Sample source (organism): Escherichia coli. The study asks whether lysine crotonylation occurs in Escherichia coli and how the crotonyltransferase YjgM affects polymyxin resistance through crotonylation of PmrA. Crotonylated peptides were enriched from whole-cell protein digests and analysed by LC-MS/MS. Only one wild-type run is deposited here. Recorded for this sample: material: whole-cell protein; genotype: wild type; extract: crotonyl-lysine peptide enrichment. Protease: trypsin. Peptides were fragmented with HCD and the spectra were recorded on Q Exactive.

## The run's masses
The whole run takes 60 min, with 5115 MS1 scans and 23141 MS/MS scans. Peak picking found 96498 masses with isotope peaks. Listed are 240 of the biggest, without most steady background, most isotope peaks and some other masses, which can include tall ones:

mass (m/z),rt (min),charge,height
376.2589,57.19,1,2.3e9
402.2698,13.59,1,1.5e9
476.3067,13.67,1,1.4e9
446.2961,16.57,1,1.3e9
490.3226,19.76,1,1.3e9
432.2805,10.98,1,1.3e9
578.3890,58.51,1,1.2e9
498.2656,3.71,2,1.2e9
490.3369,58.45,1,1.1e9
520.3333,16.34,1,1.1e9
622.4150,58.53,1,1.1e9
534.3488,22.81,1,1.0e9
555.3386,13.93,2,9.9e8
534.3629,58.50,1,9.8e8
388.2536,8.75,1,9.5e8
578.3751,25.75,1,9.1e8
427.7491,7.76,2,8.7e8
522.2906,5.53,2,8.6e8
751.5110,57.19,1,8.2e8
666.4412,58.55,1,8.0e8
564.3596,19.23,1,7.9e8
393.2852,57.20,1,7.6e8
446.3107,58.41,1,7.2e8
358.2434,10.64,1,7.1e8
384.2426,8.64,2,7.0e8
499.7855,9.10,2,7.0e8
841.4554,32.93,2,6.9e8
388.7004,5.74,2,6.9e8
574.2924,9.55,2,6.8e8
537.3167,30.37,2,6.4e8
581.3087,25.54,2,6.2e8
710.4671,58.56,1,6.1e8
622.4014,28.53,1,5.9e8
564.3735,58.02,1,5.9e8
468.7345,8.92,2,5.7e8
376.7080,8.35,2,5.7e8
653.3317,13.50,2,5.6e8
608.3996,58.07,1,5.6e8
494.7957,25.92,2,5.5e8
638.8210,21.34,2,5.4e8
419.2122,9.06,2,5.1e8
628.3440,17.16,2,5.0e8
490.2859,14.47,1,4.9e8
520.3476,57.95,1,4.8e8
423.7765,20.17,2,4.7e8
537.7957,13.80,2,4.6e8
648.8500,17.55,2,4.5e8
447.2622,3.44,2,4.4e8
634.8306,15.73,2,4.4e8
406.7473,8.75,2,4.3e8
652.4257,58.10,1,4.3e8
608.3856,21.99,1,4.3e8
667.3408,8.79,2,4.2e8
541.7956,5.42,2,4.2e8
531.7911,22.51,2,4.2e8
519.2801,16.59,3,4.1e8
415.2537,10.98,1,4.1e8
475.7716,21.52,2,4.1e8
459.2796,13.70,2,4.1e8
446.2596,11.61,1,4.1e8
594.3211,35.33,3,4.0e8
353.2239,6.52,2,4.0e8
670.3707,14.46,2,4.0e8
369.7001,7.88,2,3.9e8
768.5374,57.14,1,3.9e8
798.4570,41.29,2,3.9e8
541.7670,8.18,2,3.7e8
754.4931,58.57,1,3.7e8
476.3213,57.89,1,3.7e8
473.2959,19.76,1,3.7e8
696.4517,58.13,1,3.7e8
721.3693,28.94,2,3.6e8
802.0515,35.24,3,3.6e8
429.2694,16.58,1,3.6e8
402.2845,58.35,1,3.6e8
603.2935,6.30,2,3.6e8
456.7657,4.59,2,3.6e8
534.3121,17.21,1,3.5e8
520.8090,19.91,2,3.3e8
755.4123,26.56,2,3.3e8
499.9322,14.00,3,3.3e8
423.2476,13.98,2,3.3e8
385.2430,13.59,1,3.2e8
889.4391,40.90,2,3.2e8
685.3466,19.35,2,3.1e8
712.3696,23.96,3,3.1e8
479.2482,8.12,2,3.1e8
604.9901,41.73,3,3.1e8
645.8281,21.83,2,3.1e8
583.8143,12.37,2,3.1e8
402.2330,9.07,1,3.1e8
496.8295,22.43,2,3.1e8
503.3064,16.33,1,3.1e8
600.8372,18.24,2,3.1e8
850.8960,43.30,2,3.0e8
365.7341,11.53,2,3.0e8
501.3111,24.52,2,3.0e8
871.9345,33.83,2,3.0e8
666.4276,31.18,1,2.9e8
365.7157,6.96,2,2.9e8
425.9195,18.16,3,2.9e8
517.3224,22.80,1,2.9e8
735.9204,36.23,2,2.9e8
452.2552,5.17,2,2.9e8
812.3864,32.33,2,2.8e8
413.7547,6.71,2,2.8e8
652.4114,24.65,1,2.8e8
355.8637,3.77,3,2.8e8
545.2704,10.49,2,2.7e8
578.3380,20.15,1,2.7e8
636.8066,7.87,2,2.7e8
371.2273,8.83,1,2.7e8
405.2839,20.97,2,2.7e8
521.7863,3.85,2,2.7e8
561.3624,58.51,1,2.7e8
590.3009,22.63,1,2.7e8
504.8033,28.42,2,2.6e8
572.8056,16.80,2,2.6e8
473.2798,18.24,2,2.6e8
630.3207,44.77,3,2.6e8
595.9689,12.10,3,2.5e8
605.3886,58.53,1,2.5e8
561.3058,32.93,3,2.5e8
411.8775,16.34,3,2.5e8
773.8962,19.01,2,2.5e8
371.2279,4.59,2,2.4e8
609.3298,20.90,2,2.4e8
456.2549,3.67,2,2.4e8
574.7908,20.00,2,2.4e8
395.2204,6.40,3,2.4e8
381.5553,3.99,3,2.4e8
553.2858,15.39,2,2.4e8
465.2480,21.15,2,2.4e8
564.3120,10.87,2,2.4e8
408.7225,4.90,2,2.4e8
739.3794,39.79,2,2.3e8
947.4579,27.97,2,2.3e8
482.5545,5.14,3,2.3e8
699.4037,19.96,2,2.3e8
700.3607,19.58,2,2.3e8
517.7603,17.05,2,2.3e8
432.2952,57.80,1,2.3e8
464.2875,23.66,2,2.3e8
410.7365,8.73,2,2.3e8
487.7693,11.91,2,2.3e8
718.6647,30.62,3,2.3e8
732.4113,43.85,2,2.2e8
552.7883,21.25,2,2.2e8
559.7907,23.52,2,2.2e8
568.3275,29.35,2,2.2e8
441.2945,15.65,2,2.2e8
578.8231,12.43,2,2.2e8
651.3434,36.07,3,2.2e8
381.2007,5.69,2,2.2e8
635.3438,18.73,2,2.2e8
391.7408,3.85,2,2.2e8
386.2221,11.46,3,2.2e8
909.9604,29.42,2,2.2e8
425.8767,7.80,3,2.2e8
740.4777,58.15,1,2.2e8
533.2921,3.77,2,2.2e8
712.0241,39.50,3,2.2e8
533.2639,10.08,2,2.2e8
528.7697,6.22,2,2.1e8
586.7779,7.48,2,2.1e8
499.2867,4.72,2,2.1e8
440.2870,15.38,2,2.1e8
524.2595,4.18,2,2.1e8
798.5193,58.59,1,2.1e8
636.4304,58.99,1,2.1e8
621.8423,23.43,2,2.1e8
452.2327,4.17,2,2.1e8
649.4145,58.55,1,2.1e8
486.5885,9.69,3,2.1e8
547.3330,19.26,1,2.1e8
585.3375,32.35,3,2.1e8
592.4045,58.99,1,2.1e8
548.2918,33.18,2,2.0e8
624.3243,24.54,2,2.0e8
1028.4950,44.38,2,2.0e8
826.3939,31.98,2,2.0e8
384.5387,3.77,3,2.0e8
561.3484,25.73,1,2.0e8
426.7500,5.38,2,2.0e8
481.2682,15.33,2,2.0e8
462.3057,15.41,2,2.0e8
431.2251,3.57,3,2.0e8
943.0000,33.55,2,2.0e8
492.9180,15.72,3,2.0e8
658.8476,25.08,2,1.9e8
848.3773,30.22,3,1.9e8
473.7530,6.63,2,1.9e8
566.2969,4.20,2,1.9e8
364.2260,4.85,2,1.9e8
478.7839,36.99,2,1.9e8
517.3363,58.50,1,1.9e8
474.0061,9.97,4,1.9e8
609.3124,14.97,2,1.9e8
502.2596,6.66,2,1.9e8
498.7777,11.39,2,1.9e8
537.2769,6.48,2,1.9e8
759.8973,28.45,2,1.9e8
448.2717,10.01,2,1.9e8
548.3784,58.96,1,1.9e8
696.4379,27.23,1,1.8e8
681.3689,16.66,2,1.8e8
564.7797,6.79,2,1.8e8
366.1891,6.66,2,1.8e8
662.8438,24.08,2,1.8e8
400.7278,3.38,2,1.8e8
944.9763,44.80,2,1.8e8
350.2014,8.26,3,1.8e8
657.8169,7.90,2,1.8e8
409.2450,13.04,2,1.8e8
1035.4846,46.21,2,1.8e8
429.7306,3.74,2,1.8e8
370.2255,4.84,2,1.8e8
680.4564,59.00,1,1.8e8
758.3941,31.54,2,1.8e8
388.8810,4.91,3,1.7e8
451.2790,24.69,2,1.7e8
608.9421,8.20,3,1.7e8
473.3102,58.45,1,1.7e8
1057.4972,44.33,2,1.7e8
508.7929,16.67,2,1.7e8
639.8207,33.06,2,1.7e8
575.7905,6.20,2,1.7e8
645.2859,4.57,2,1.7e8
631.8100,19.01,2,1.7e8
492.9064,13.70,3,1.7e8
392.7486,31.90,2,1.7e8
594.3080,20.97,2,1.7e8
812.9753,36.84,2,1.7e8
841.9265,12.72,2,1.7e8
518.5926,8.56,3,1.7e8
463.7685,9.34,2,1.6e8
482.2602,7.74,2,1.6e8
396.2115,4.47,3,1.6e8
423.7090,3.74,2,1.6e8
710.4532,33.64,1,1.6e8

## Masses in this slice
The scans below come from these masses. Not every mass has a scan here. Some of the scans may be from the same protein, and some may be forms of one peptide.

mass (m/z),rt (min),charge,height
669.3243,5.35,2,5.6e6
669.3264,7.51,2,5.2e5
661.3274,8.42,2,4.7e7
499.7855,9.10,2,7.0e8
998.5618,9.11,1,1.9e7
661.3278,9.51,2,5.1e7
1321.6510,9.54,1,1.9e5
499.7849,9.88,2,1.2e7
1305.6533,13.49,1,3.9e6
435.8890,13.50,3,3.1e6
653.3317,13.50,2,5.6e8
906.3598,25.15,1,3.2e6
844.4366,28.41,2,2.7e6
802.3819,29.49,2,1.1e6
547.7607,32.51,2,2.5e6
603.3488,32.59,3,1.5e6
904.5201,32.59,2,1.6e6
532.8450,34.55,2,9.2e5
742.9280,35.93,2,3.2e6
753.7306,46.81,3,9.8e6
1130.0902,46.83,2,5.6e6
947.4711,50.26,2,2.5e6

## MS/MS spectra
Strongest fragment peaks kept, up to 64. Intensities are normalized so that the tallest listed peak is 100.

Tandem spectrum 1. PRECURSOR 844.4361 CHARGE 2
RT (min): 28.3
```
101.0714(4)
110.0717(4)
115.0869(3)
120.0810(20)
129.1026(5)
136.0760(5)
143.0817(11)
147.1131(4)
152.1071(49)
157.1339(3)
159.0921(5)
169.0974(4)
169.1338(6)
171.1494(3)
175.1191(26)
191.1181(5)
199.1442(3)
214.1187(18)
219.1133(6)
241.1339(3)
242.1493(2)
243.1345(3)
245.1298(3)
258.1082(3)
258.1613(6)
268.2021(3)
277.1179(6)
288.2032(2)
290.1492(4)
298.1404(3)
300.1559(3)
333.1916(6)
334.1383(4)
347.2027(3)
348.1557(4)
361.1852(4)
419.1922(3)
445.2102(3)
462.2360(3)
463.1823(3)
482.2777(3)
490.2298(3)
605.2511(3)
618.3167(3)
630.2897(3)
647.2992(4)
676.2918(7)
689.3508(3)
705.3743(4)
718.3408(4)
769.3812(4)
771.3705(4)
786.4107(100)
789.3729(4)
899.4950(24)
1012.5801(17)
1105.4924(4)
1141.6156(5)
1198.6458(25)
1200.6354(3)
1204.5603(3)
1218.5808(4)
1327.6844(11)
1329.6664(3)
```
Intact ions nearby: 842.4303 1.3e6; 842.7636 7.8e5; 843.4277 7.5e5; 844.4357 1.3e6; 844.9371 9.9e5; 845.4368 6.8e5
Peptide matches:
#1 AAAFEGELIPASQIDR (prob. 0.99)
Peak annotations: 786.4107 y7; 175.1191 y1; 1198.6458 y11; 899.4950 y8; 120.0810 imm(F); 214.1187 b3; 1012.5801 y9; 1327.6844 y12; 143.0817 b2; 676.2918 b7; 277.1179 int. FE; 333.1916 a4; 219.1133 int. AF; 1141.6156 y10; 191.1181 int. AF-CO; 789.3729 b8; 348.1557 int. AFE; 769.3812 y7-NH3; 290.1492 y2; 101.0714 imm(Q); 169.0974 int. PA; 771.3705 b8-H2O; 334.1383 int. FEG; 361.1852 b4; 115.0869 a2; 243.1345 int. EL; 689.3508 y6; 300.1559 int. GEL; 419.1922 int. AAFE; 618.3167 y5; 463.1823 int. FEGE; 490.2298 b5; 462.2360 a5; 242.1493 int. QI

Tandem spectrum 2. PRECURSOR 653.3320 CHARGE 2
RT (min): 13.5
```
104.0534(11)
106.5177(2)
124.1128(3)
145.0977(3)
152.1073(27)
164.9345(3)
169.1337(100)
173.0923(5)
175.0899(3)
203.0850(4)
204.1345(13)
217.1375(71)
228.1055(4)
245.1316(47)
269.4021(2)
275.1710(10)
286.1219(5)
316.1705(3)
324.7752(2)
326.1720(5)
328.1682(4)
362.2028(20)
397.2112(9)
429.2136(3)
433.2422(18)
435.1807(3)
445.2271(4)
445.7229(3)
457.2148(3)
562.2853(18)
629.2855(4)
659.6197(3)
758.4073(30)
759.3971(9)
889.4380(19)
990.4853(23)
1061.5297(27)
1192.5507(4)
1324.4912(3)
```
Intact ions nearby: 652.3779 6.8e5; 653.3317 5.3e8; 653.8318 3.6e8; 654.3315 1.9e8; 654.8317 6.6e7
Peptide matches:
#1 LMATMK(cr)EASAGK (prob. 0.99)
Peak annotations: 217.1375 a2; 245.1316 b2; 758.4073 y7; 1061.5297 y10; 990.4853 y9; 362.2028 y4; 889.4380 y8; 562.2853 y6; 433.2422 y5; 204.1345 y2; 104.0534 imm(M); 275.1710 y3; 397.2112 int. K(cr)EA; 173.0923 int. AT; 326.1720 int. K(cr)E; 1192.5507 y11; 445.2271 y8++; 203.0850 int. MA; 328.1682 int. MK(cr); 145.0977 int. AT-CO; 316.1705 b3; 429.2136 int. TMK(cr); 457.2148 int. MK(cr)E; 175.0899 int. MA-CO

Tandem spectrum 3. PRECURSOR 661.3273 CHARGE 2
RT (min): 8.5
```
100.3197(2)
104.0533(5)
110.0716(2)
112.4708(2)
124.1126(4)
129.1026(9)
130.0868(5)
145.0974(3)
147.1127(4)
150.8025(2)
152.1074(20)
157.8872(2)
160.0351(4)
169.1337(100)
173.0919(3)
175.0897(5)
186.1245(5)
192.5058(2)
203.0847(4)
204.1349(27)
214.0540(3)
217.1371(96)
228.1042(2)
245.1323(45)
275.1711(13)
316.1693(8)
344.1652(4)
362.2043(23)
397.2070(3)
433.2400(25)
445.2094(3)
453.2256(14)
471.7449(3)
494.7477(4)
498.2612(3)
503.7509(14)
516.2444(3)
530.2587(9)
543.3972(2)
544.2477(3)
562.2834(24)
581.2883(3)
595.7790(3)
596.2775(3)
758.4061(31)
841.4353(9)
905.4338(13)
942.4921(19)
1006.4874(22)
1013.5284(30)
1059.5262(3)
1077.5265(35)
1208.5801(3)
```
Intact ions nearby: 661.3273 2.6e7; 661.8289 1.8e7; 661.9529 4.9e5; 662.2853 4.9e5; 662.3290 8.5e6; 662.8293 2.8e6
Against scan 2, the neutral mass is about 15.99 Da heavier. The peaks in common include that scan's b2, b3, y2, y3, y4, y5, y6 and y7. Moved by the same mass, divided by the ion's charge: that scan's y8 to 905.4338, y8++ to 453.2256, y9 to 1006.4874, y10 to 1077.5265.
Peptide matches:
#1 LMATM(ox)K(cr)EASAGK (prob. 0.99)
Peak annotations: 217.1371 a2; 245.1323 b2; 1077.5265 y10; 758.4061 y7; 1013.5284 y10-CH4SO; 204.1349 y2; 433.2400 y5; 562.2834 y6; 362.2043 y4; 1006.4874 y9; 942.4921 y9-CH4SO; 503.7509 y9++; 453.2256 y8++; 275.1711 y3; 905.4338 y8; 129.1026 y1-H2O; 530.2587 y10-H2O++; 316.1693 b3; 104.0533 imm(M); 175.0897 int. MA-CO; 130.0868 y1-NH3; 186.1245 y2-H2O; 203.0847 int. MA; 344.1652 int. M(ox)K(cr); 494.7477 y9-H2O++; 147.1127 y1; 596.2775 y11-NH3++; 173.0919 int. AT; 1059.5262 y10-H2O; 1208.5801 y11; 397.2070 int. K(cr)EA; 445.2094 b7++; 544.2477 int. M(ox)K(cr)EA; 145.0974 int. AT-CO; 595.7790 y11-H2O++

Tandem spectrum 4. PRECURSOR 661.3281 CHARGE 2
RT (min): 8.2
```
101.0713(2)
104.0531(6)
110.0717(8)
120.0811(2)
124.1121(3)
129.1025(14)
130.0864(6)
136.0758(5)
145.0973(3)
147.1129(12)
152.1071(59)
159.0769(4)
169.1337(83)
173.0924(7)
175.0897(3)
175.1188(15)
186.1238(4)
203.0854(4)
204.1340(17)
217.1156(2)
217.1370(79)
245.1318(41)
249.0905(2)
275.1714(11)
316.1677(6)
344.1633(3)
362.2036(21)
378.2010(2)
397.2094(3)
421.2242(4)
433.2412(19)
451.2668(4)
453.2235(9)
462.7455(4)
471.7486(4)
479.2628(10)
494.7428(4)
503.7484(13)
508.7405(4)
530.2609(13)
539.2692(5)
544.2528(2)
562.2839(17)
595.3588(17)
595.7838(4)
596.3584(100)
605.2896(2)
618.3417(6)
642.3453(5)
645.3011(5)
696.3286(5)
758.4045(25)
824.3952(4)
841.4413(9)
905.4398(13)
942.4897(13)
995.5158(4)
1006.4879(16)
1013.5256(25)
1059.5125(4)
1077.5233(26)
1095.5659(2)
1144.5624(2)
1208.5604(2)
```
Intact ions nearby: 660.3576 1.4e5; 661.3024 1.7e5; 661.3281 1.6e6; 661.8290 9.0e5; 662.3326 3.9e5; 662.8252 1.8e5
Same precursor as scan 3 and at about the same time. Recurring here: scan 3's y6, y7, y8, y8++, y9, y9++, y10 and y11.
Peptide matches:
#1 LMATM(ox)K(cr)EASAGK (prob. 0.99)
Peak annotations: 217.1370 a2; 245.1318 b2; 1077.5233 y10; 758.4045 y7; 1013.5256 y10-CH4SO; 362.2036 y4; 433.2412 y5; 204.1340 y2; 562.2839 y6; 1006.4879 y9; 129.1025 y1-H2O; 905.4398 y8; 530.2609 y10-H2O++; 942.4897 y9-CH4SO; 503.7484 y9++; 147.1129 y1; 275.1714 y3; 453.2235 y8++; 841.4413 y8-CH4SO; 173.0924 int. AT; 316.1677 b3; 104.0531 imm(M); 130.0864 y1-NH3; 539.2692 y10++; 186.1238 y2-H2O; 1059.5125 y10-H2O; 595.7838 y11-H2O++; 159.0769 int. AS; 203.0854 int. MA; 421.2242 y8-CH4SO++; 494.7428 y9-H2O++; 471.7486 y9-CH4SO++; 397.2094 int. K(cr)EA; 175.0897 int. MA-CO; 145.0973 int. AT-CO; 344.1633 int. M(ox)K(cr); 249.0905 int. TM(ox); 1208.5604 y11; 1144.5624 y11-CH4SO

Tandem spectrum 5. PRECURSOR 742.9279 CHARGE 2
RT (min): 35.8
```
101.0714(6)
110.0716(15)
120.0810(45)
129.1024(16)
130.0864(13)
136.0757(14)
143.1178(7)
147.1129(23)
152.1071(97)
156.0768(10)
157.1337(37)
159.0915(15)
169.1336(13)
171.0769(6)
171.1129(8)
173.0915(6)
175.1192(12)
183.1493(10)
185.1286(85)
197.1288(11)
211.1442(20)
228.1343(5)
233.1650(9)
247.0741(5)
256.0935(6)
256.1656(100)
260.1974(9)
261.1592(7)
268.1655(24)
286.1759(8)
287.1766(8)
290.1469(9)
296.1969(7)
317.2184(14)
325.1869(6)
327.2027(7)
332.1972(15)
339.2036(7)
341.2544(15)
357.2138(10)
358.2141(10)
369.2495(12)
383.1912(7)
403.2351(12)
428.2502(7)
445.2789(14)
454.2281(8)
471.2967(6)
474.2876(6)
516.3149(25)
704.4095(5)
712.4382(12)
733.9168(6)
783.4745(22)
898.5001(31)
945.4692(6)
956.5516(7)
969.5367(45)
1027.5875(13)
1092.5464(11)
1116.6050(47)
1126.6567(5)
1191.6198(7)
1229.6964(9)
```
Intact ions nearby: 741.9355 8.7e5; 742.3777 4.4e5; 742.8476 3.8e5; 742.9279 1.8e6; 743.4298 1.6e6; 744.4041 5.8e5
Peptide matches:
#1 LAALFADAK(cr)AQGIK (prob. 0.99)
Peak annotations: 256.1656 b3; 185.1286 b2; 1116.6050 y10; 969.5367 b9; 120.0810 imm(F); 157.1337 a2; 898.5001 y8; 516.3149 b5; 268.1655 int. AK(cr); 147.1129 y1; 783.4745 y7; 129.1024 y1-H2O; 341.2544 a4; 332.1972 int. ALF; 445.2789 y4; 317.2184 y3; 130.0864 y1-NH3; 712.4382 y6; 403.2351 int. AALF; 369.2495 b4; 233.1650 int. LF-CO; 1229.6964 y11; 260.1974 y2; 171.1129 int. GI; 454.2281 int. ADAK(cr); 261.1592 int. LF; 383.1912 int. DAK(cr); 428.2502 y4-NH3; 143.1178 int. GI-CO; 339.2036 int. AK(cr)A; 101.0714 imm(Q); 733.9168 prec-H2O++

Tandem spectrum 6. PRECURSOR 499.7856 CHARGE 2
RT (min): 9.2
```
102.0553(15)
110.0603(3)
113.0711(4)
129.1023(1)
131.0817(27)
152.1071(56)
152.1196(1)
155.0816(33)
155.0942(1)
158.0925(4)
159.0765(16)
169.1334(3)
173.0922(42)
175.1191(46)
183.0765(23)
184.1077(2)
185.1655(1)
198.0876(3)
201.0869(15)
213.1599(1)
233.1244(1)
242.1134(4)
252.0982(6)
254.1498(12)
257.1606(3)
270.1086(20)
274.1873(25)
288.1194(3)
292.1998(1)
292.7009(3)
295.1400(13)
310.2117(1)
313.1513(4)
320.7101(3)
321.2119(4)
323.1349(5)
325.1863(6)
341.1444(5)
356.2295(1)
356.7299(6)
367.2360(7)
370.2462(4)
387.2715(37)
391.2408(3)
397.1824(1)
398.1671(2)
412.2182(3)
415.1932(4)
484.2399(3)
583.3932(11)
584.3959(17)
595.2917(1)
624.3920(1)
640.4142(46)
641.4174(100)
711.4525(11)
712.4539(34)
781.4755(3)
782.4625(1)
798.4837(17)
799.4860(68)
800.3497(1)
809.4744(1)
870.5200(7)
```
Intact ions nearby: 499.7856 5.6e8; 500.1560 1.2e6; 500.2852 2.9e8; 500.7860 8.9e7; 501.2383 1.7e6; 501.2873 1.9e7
Peptide matches:
#1 EASAGK(cr)LVR (prob. 0.99)
Peak annotations: 175.1191 y1; 640.4142 y5; 173.0922 a2; 387.2715 y3; 131.0817 int. AS-CO; 274.1873 y2; 183.0765 b2-H2O; 270.1086 b3-H2O; 798.4837 y7; 159.0765 int. AS; 201.0869 b2; 102.0553 a1; 254.1498 int. GK(cr); 711.4525 y6; 583.3932 y4; 367.2360 int. GK(cr)L; 325.1863 int. AGK(cr); 341.1444 b4-H2O; 370.2462 y3-NH3; 158.0925 y1-NH3; 288.1194 b3; 412.2182 int. SAGK(cr); 257.1606 y2-NH3; 320.7101 y5++; 398.1671 b5-H2O; 185.1655 int. LV-CO; 213.1599 int. LV; 292.1998 y4++; 310.2117 int. K(cr)L; 356.2295 y6++

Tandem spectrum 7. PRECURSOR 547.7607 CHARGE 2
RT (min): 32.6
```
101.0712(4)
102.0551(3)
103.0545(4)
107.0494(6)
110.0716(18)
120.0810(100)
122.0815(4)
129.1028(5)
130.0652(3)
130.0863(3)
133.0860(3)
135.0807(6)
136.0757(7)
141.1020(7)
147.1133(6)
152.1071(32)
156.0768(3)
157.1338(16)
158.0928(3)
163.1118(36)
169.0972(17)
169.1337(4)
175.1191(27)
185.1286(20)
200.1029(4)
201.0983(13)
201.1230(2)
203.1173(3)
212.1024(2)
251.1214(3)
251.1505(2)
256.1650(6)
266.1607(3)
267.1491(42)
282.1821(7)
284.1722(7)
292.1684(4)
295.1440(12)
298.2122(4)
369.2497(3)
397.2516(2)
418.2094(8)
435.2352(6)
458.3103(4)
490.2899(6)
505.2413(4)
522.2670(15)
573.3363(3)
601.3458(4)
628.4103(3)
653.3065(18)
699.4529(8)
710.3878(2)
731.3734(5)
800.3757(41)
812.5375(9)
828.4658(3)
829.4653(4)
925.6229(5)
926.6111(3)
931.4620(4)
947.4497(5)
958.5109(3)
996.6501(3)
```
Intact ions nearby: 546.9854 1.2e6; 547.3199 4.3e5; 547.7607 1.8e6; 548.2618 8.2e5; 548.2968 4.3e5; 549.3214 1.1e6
Peptide matches:
#1 FFFMSPYR (prob. 0.99)
Peak annotations: 120.0810 imm(F); 267.1491 a2; 800.3757 y6; 175.1191 y1; 653.3065 y5; 522.2670 y4; 295.1440 b2; 418.2094 y3-NH3; 136.0757 imm(Y); 435.2352 y3; 947.4497 y7; 505.2413 y4-NH3; 158.0928 y1-NH3

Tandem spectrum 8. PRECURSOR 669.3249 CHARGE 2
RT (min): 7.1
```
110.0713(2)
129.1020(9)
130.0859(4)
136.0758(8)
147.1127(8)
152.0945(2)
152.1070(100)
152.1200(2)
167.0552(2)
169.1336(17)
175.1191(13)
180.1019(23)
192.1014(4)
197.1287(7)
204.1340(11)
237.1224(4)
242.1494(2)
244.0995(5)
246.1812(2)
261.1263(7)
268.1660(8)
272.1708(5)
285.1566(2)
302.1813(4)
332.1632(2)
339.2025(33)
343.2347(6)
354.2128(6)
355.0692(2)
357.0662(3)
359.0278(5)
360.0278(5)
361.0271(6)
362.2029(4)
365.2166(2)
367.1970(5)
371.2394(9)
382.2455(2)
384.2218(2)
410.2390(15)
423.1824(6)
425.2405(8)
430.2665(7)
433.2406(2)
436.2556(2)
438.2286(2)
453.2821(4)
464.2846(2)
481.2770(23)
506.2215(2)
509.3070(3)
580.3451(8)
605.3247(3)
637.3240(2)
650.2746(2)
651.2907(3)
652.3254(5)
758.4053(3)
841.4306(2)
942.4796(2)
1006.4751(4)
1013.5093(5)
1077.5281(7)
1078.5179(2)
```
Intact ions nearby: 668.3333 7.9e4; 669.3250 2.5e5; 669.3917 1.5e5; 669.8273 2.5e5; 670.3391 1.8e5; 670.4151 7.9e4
Compared with scan 4, the neutral mass is about 15.99 Da heavier. The peaks in common include scan 4's y1, y2, y4, y5, y7 and y10. Moved by the same mass: that scan's b2 to 261.1263, b3 to 332.1632.
Peptide matches:
#1 LM(ox)ATM(ox)K(cr)EASAGK (prob. 0.90)
Peak annotations: 204.1340 y2; 129.1020 y1-H2O; 147.1127 y1; 268.1660 b3-CH4SO; 261.1263 b2; 197.1287 b2-CH4SO; 1077.5281 y10; 130.0859 y1-NH3; 362.2029 y4; 758.4053 y7; 637.3240 prec-CH4SO++; 433.2406 y5; 332.1632 b3

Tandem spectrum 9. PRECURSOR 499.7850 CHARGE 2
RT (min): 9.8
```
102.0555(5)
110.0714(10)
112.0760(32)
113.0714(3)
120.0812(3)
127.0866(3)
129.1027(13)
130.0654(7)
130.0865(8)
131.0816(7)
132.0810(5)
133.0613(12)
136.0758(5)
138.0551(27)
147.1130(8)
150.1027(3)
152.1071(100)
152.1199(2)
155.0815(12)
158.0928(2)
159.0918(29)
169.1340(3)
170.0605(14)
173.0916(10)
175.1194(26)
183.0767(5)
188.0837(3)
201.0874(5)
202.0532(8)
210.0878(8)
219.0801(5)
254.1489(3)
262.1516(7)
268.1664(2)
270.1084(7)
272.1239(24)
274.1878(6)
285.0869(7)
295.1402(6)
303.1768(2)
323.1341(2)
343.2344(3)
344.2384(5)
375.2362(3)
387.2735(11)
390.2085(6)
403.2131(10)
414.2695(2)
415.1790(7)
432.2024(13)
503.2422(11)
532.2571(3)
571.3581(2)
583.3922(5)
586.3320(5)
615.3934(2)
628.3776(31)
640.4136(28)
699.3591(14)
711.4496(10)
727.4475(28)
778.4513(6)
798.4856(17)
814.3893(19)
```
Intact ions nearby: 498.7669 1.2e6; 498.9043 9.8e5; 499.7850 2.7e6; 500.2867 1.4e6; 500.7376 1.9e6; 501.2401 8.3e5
The same precursor as scan 6. Recurring here: scan 6's b2, y1, y2, y3, y4, y5, y6 and y7.
Peptide matches:
#1 EASAGK(cr)LVR (prob. 0.99)
Peak annotations: 640.4136 y5; 175.1194 y1; 798.4856 y7; 387.2735 y3; 711.4496 y6; 173.0916 a2; 270.1084 b3-H2O; 274.1878 y2; 583.3922 y4; 201.0874 b2; 183.0767 b2-H2O; 102.0555 a1; 158.0928 y1-NH3

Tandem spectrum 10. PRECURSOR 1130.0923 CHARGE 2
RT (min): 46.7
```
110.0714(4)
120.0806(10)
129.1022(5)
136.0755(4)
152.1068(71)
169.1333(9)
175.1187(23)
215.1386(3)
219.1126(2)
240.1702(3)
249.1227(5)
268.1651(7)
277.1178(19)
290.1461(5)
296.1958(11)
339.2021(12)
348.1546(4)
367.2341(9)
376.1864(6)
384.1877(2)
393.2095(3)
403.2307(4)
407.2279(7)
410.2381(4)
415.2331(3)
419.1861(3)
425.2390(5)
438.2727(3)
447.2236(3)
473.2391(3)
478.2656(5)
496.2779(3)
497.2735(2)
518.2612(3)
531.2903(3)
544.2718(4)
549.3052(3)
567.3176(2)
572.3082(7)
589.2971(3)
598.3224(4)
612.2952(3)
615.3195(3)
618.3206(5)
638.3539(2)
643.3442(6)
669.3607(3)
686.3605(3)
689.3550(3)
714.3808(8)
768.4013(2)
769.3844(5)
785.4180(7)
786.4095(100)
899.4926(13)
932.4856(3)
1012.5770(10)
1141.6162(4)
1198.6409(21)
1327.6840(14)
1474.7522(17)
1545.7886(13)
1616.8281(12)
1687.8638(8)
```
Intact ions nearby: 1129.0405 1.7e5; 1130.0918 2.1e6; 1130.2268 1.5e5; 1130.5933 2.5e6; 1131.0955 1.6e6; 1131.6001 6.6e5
Against scan 1, this peptide measures about 571.31 Da heavier. The peaks in common include scan 1's y5, y6, y7, y8, y9, y10, y11 and y12. Shifted by that mass: scan 1's b2 to 714.3808 (b6 here), b3 to 785.4180 (b7 here), b4 to 932.4856 (b8 here).
Peptide matches:
#1 FEVK(cr)AAAFEGELIPASQIDR (prob. 0.99)
Peak annotations: 786.4095 y7; 175.1187 y1; 1198.6409 y11; 277.1178 b2; 1474.7522 y13; 1327.6840 y12; 899.4926 y8; 1545.7886 y14; 339.2021 int. K(cr)AA; 1616.8281 y15; 296.1958 int. VK(cr); 1012.5770 y9; 120.0806 imm(F); 367.2341 int. VK(cr)A; 1687.8638 y16; 714.3808 b6; 572.3082 b4; 268.1651 int. K(cr)A; 785.4180 b7; 407.2279 int. EVK(cr)-H2O; 643.3442 b5; 376.1864 b3; 769.3844 y7-NH3; 425.2390 int. EVK(cr); 618.3206 y5; 249.1227 a2; 290.1461 y2; 348.1546 int. AFE; 410.2381 int. K(cr)AAA; 1141.6162 y10; 403.2307 y3; 531.2903 y4; 438.2727 int. VK(cr)AA; 240.1702 int. K(cr)A-CO; 612.2952 int. PASQID; 689.3550 y6; 496.2779 int. EVK(cr)A; 932.4856 b8; 497.2735 int. PASQI; 219.1126 int. AF; 384.1877 int. PASQ

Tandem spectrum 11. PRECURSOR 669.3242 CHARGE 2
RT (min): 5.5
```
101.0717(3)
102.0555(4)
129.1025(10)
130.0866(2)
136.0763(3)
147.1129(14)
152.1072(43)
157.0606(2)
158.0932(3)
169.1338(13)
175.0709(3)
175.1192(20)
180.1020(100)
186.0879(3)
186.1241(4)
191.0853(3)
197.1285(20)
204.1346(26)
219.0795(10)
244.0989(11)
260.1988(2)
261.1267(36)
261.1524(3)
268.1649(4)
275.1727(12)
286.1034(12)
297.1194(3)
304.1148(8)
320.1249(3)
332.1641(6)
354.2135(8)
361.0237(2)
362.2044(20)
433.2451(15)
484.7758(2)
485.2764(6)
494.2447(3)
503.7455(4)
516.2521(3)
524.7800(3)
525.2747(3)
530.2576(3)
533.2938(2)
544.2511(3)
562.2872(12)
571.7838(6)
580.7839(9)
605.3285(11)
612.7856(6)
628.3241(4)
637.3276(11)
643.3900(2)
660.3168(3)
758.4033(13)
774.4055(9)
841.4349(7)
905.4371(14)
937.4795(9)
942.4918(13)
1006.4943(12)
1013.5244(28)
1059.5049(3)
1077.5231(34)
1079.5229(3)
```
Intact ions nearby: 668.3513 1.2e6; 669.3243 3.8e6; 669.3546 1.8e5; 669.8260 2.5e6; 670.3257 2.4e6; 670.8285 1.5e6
The same precursor as scan 8, but 2 min earlier. Shared peaks include that scan's b2, b3, y1, y2, y4, y5, y7 and y10.
Peptide matches:
#1 LM(ox)ATM(ox)K(cr)EASAGK (prob. 0.99)
Peak annotations: 261.1267 b2; 1077.5231 y10; 1013.5244 y10-CH4SO; 204.1346 y2; 197.1285 b2-CH4SO; 362.2044 y4; 433.2451 y5; 147.1129 y1; 905.4371 y8; 942.4918 y9-CH4SO; 758.4033 y7; 562.2872 y6; 275.1727 y3; 1006.4943 y9; 637.3276 prec-CH4SO++; 129.1025 y1-H2O; 580.7839 y11-CH4SO++; 332.1641 b3; 612.7856 y11++; 503.7455 y9++; 102.0555 imm(E); 268.1649 b3-CH4SO; 186.1241 y2-H2O; 660.3168 prec-H2O++; 530.2576 y10-H2O++; 1059.5049 y10-H2O; 516.2521 b5-CH4SO; 130.0866 y1-NH3

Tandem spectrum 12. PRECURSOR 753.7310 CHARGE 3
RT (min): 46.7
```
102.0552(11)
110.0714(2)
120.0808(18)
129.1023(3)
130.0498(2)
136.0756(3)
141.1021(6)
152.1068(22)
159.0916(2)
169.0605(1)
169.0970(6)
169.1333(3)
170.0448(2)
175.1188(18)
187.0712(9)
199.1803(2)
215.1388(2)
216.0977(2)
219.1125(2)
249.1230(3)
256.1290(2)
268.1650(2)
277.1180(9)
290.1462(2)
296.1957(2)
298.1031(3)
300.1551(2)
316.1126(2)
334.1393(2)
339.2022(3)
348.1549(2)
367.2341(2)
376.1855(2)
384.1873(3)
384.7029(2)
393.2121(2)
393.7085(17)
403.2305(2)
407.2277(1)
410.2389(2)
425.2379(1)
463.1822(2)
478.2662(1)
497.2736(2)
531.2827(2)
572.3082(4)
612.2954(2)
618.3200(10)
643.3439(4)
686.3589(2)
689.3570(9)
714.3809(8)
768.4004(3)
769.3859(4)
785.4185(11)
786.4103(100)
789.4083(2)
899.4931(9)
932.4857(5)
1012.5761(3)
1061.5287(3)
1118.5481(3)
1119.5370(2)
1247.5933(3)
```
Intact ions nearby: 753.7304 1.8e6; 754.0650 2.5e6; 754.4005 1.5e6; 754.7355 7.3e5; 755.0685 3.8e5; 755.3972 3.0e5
The same neutral mass as scan 10, in a different charge state and at about the same time. The peaks in common include scan 10's y2, y3, y4, y5, y6, y7, y8 and y9.
Peptide matches:
#1 FEVK(cr)AAAFEGELIPASQIDR (prob. 0.90)
Peak annotations: 786.4103 y7; 175.1188 y1; 120.0808 imm(F); 393.7085 y7++; 785.4185 b7; 102.0552 imm(E); 618.3200 y5; 277.1180 b2; 899.4931 y8; 187.0712 int. EG; 689.3570 y6; 714.3809 b6; 141.1021 int. PA-CO; 169.0970 int. PA; 932.4857 b8; 643.3439 b5; 769.3859 y7-NH3; 572.3082 b4; 384.1873 int. PASQ; 1247.5933 b11; 339.2022 int. K(cr)AA; 1012.5761 y9; 249.1230 a2; 298.1031 int. EGE-H2O; 1061.5287 b9; 1118.5481 b10; 296.1957 int. VK(cr); 334.1393 int. FEG; 531.2827 y4; 316.1126 int. EGE; 300.1551 int. GEL; 348.1549 int. AFE; 367.2341 int. VK(cr)A; 384.7029 b7-NH3++; 497.2736 int. PASQI; 219.1125 int. AF; 612.2954 int. PASQID; 403.2305 y3; 376.1855 b3; 290.1462 y2; 216.0977 int. SQ; 256.1290 int. PAS; 268.1650 int. K(cr)A; 393.2121 b7++; 410.2389 int. K(cr)AAA; 463.1822 int. FEGE; 425.2379 int. EVK(cr); 169.0605 int. EG-H2O; 407.2277 int. EVK(cr)-H2O

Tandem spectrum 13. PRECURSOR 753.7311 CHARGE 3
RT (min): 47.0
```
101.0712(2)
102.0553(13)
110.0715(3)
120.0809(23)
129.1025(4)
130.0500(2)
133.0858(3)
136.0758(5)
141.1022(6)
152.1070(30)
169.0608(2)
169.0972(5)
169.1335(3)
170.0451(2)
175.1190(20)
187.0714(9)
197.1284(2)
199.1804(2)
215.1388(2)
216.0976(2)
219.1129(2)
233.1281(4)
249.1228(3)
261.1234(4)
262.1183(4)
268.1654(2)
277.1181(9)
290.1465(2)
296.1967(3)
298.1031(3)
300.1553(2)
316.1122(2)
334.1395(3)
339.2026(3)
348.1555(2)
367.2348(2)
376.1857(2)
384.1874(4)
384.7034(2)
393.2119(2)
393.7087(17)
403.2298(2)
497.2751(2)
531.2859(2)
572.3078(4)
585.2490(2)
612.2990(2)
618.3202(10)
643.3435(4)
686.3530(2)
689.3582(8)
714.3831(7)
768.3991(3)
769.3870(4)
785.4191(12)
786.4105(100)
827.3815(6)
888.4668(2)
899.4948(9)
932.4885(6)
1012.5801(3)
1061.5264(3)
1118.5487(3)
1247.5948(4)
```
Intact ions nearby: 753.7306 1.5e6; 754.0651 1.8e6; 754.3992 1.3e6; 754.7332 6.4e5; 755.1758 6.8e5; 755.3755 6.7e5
Same precursor as scan 12 and at about the same time. Recurring here: that scan's y3, y4, y5, y6, y7, y7++, y8 and y9.
Peptide matches:
#1 FEVK(cr)AAAFEGELIPASQIDR (prob. 0.90)
Peak annotations: 786.4105 y7; 120.0809 imm(F); 175.1190 y1; 393.7087 y7++; 102.0553 imm(E); 785.4191 b7; 618.3202 y5; 187.0714 int. EG; 277.1181 b2; 899.4948 y8; 689.3582 y6; 714.3831 b6; 141.1022 int. PA-CO; 932.4885 b8; 169.0972 int. PA; 643.3435 b5; 769.3870 y7-NH3; 1247.5948 b11; 572.3078 b4; 384.1874 int. PASQ; 249.1228 a2; 339.2026 int. K(cr)AA; 1118.5487 b10; 768.3991 b7-NH3; 1012.5801 y9; 1061.5264 b9; 296.1967 int. VK(cr); 298.1031 int. EGE-H2O; 334.1395 int. FEG; 348.1555 int. AFE; 290.1465 y2; 531.2859 y4; 219.1129 int. AF; 316.1122 int. EGE; 367.2348 int. VK(cr)A; 403.2298 y3; 169.0608 int. EG-H2O; 216.0976 int. SQ; 300.1553 int. GEL; 101.0712 imm(Q); 612.2990 int. PASQID; 384.7034 b7-NH3++; 376.1857 b3; 497.2751 int. PASQI; 268.1654 int. K(cr)A; 393.2119 b7++

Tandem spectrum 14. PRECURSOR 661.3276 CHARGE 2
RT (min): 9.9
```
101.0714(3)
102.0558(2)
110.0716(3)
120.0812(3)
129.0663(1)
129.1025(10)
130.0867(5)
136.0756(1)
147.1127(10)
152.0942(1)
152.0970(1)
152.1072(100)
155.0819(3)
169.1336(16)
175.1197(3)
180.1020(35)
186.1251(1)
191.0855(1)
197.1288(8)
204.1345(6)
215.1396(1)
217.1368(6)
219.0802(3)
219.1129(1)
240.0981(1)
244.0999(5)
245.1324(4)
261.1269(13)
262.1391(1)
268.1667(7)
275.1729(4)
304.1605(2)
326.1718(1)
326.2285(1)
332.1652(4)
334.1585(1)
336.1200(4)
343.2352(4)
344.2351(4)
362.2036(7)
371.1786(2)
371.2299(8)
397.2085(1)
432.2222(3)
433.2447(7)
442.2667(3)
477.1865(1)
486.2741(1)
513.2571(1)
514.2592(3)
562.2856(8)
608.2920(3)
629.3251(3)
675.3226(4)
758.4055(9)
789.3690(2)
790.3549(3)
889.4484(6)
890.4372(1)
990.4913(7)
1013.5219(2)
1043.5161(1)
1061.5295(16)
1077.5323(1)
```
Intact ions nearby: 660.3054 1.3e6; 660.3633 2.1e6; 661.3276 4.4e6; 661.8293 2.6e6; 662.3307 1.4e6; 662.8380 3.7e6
The same precursor as scan 3. A modification may sit on another residue here, which would move the fragments between the two sites. The peaks in common include scan 3's y1, y2, y3, y4, y5, y6 and y7.
Peptide matches:
#1 LM(ox)ATMK(cr)EASAGK (prob. 0.99)
Peak annotations: 1061.5295 y10; 261.1269 b2; 129.1025 y1-H2O; 147.1127 y1; 758.4055 y7; 562.2856 y6; 197.1288 b2-CH4SO; 268.1667 b3-CH4SO; 362.2036 y4; 433.2447 y5; 990.4913 y9; 889.4484 y8; 204.1345 y2; 130.0867 y1-NH3; 332.1652 b3; 275.1729 y3; 102.0558 imm(E); 186.1251 y2-H2O; 1043.5161 y10-H2O; 397.2085 int. K(cr)EA

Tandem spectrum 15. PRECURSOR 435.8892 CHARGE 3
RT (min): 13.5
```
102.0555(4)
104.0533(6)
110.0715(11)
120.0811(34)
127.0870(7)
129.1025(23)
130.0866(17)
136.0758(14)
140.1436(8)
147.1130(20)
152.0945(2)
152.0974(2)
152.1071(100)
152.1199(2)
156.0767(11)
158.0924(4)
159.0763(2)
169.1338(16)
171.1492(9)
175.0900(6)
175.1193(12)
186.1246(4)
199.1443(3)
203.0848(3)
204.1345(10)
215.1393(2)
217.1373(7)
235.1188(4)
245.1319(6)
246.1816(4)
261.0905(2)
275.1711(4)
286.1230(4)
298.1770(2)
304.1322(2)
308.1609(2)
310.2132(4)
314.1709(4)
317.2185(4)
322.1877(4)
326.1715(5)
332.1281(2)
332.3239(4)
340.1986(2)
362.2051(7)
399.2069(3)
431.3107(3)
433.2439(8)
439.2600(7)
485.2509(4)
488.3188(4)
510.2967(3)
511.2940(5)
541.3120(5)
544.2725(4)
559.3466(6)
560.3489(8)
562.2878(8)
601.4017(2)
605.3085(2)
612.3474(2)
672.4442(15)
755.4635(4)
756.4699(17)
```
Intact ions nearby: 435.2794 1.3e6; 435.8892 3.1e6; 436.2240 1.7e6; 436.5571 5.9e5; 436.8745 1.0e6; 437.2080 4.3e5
The same neutral mass as scan 2, in a different charge state and at about the same time. Recurring here: that scan's b2, y2, y3, y4, y5 and y6.
Peptide matches:
#1 LMATMK(cr)EASAGK (prob. 0.99)
Peak annotations: 129.1025 y1-H2O; 147.1130 y1; 130.0866 y1-NH3; 204.1345 y2; 562.2878 y6; 433.2439 y5; 217.1373 a2; 362.2051 y4; 245.1319 b2; 104.0533 imm(M); 275.1711 y3; 544.2725 y6-H2O; 102.0555 imm(E); 186.1246 y2-H2O; 399.2069 b4-H2O

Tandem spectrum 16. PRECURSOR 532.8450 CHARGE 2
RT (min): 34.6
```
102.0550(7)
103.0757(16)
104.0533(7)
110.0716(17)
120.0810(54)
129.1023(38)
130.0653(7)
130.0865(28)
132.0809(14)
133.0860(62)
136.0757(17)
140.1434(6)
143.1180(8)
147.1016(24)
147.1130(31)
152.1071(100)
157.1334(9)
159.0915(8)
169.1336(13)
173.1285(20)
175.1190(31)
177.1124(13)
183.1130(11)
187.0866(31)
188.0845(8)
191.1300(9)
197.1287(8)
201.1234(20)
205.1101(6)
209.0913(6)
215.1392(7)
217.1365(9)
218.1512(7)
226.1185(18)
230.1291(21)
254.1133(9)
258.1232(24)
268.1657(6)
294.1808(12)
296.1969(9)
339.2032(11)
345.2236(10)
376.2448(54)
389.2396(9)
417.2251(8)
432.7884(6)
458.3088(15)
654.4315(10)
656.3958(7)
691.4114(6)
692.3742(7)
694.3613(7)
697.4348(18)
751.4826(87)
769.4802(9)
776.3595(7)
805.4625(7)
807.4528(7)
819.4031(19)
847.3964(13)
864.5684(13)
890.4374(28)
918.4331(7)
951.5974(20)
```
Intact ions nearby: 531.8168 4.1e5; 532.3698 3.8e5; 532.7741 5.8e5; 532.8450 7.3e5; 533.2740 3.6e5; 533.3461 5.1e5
Peptide matches:
#1 ISLPK(cr)IGIR (prob. 0.90)
Peak annotations: 751.4826 y6; 376.2448 y6++; 175.1190 y1; 951.5974 y8; 201.1234 b2; 173.1285 a2; 458.3088 y4; 864.5684 y7; 183.1130 b2-H2O; 654.4315 y5; 345.2236 y3; 296.1969 b3-H2O; 432.7884 y7++

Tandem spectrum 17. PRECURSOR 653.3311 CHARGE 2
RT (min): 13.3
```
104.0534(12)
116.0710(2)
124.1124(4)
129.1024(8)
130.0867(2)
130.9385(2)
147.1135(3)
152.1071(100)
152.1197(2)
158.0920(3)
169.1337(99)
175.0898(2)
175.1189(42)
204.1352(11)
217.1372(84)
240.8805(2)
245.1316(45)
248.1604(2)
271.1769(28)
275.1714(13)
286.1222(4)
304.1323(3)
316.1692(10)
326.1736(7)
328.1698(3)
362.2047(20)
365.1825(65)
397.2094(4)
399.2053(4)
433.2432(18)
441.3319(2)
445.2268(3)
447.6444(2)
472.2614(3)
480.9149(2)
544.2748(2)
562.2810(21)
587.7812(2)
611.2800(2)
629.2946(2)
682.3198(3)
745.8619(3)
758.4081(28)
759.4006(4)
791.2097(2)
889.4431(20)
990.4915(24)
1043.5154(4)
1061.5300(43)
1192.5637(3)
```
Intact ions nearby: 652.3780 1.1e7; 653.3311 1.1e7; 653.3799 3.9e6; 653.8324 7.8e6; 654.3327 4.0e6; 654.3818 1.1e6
The same precursor as scan 2 and at about the same time. The peaks in common include that scan's y5, y6, y7, y8, y8++, y9, y10 and y11.
Peptide matches:
#1 LMATMK(cr)EASAGK (prob. 0.99)
Peak annotations: 217.1372 a2; 245.1316 b2; 1061.5300 y10; 758.4081 y7; 990.4915 y9; 562.2810 y6; 889.4431 y8; 362.2047 y4; 433.2432 y5; 275.1714 y3; 104.0534 imm(M); 204.1352 y2; 316.1692 b3; 129.1024 y1-H2O; 326.1736 int. K(cr)E; 397.2094 int. K(cr)EA; 286.1222 int. MAT-H2O; 1043.5154 y10-H2O; 399.2053 b4-H2O; 1192.5637 y11; 445.2268 y8++; 304.1323 int. MAT; 147.1135 y1; 328.1698 int. MK(cr); 544.2748 y6-H2O; 587.7812 y11-H2O++; 130.0867 y1-NH3

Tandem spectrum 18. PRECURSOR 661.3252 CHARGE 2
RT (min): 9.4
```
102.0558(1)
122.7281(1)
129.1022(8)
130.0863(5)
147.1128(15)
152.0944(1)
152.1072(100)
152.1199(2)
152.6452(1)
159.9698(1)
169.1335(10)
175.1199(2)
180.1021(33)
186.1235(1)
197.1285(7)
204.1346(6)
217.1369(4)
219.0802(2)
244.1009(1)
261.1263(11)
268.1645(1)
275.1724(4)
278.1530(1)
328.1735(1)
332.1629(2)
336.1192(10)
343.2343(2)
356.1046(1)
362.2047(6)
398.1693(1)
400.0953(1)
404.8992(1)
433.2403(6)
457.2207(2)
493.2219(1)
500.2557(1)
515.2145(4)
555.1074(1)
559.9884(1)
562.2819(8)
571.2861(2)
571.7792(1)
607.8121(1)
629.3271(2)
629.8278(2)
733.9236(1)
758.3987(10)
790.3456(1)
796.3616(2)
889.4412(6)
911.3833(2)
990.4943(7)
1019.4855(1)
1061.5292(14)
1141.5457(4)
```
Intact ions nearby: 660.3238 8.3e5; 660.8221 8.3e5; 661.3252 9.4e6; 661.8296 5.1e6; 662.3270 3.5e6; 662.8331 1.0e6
The same precursor as scan 3. A modification may sit on another residue here, which would move the fragments between the two sites. The peaks in common include that scan's y1, y2, y3, y4, y5, y6 and y7.
Peptide matches:
#1 LM(ox)ATMK(cr)EASAGK (prob. 0.99)
Peak annotations: 147.1128 y1; 1061.5292 y10; 261.1263 b2; 758.3987 y7; 129.1022 y1-H2O; 562.2819 y6; 197.1285 b2-CH4SO; 990.4943 y9; 433.2403 y5; 889.4412 y8; 204.1346 y2; 362.2047 y4; 130.0863 y1-NH3; 275.1724 y3; 332.1629 b3; 629.8278 prec-CH4SO++ 13C; 629.3271 prec-CH4SO++; 186.1235 y2-H2O; 268.1645 b3-CH4SO; 102.0558 imm(E); 500.2557 b5-CH4SO

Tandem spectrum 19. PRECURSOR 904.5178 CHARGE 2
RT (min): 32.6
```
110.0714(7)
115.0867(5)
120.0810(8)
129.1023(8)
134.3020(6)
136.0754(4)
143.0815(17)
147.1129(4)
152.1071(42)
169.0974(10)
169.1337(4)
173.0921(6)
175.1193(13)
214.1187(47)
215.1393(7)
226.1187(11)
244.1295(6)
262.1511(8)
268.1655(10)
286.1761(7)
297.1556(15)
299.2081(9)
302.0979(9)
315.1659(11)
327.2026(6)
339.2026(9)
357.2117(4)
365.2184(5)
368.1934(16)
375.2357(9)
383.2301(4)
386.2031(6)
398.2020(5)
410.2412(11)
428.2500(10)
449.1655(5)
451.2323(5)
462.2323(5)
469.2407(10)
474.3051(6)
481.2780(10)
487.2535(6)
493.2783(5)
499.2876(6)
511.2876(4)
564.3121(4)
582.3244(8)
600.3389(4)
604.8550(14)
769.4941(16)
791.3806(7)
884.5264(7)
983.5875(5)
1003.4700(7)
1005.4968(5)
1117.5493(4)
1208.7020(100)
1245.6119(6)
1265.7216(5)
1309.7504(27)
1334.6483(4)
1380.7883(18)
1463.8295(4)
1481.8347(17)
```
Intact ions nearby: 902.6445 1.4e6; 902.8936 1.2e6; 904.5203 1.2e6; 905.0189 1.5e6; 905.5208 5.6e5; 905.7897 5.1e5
Peptide matches:
#1 AAALTATPQVDK(cr)VVLSR (prob. 0.99)
Peak annotations: 1208.7020 y10; 214.1187 b3; 1309.7504 y11; 1380.7883 y12; 143.0815 b2; 1481.8347 y13; 769.4941 y6; 604.8550 y10++; 175.1193 y1; 410.2412 b5-H2O; 226.1187 int. PQ; 481.2780 b6-H2O; 268.1655 int. ALT-H2O; 428.2500 b5; 375.2357 y3; 299.2081 a4; 582.3244 b7-H2O; 262.1511 y2; 286.1761 int. ALT; 215.1393 int. LT; 884.5264 y7; 327.2026 b4; 173.0921 int. TA; 499.2876 b6; 474.3051 y4; 115.0867 a2; 398.2020 int. ATPQ; 983.5875 y8; 600.3389 b7; 357.2117 int. AALT; 1463.8295 y13-H2O

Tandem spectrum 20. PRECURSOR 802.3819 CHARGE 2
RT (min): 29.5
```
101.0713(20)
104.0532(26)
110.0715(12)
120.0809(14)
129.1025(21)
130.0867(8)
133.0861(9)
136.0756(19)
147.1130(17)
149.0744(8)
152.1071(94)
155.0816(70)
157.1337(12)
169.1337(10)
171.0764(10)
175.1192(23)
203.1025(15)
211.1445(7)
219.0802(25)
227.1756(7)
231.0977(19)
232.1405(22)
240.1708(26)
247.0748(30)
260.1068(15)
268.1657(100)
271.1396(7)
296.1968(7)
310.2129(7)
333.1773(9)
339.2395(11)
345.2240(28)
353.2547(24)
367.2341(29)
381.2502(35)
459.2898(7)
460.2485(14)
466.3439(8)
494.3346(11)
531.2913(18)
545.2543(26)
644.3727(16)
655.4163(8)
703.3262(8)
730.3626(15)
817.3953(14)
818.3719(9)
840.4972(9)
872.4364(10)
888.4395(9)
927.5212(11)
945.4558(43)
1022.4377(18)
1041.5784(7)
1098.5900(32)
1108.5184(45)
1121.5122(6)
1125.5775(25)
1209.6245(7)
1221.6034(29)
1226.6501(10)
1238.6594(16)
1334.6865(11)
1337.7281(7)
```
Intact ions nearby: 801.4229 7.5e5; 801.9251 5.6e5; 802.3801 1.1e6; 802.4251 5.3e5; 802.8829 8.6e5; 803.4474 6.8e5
Peptide matches:
#1 DMMQGNSK(cr)LADIGR (prob. 0.99)
Peak annotations: 381.2502 int. K(cr)LA; 1098.5900 y10; 247.0748 b2; 345.2240 y3; 104.0532 imm(M); 219.0802 a2; 175.1192 y1; 232.1405 y2; 101.0713 imm(Q); 531.2913 y5; 644.3727 y6; 460.2485 y4; 927.5212 y8; 1226.6501 y11; 840.4972 y7; 1041.5784 y9; 1209.6245 y11-NH3

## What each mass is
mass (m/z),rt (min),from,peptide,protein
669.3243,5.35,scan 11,LM(ox)ATM(ox)K(cr)EASAGK,rplJ
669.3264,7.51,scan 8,LM(ox)ATM(ox)K(cr)EASAGK,rplJ
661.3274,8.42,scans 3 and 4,LMATM(ox)K(cr)EASAGK,rplJ
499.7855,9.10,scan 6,EASAGK(cr)LVR,rplJ
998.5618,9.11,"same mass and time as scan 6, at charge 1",EASAGK(cr)LVR,rplJ
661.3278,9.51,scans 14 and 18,LM(ox)ATMK(cr)EASAGK,rplJ
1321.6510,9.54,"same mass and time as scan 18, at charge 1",LM(ox)ATMK(cr)EASAGK,rplJ
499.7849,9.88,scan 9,EASAGK(cr)LVR,rplJ
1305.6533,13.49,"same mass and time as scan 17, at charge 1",LMATMK(cr)EASAGK,rplJ
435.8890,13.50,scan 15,LMATMK(cr)EASAGK,rplJ
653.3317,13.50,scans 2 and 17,LMATMK(cr)EASAGK,rplJ
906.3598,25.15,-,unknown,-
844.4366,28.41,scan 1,AAAFEGELIPASQIDR,rplJ
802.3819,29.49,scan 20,DMMQGNSK(cr)LADIGR,fucI
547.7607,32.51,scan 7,FFFMSPYR,entC
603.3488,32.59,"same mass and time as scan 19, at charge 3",AAALTATPQVDK(cr)VVLSR,entC
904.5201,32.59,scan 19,AAALTATPQVDK(cr)VVLSR,entC
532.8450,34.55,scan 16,ISLPK(cr)IGIR,fucI
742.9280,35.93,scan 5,LAALFADAK(cr)AQGIK,entC
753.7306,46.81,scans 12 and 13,FEVK(cr)AAAFEGELIPASQIDR,rplJ
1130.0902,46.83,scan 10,FEVK(cr)AAAFEGELIPASQIDR,rplJ
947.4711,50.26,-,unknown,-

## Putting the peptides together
- Scans 1, 2, 3, 4, 6, 8, 9, 10, 11, 12, 13, 14, 15, 17 and 18: 4 peptides of Large ribosomal subunit protein uL10 (rplJ, P0A7J5). These scans cover residues 106-125 and 139-153 of its 165 residues.
- Scans 5, 7 and 19: 3 peptides of Isochorismate synthase EntC (entC, P0AEJ3). These scans cover residues 21-28, 57-70 and 136-152 of its 391 residues.
- Scans 16 and 20: 2 peptides of L-fucose isomerase (fucI, Q8X6R5). These scans cover residues 4-12 and 272-285 of its 591 residues.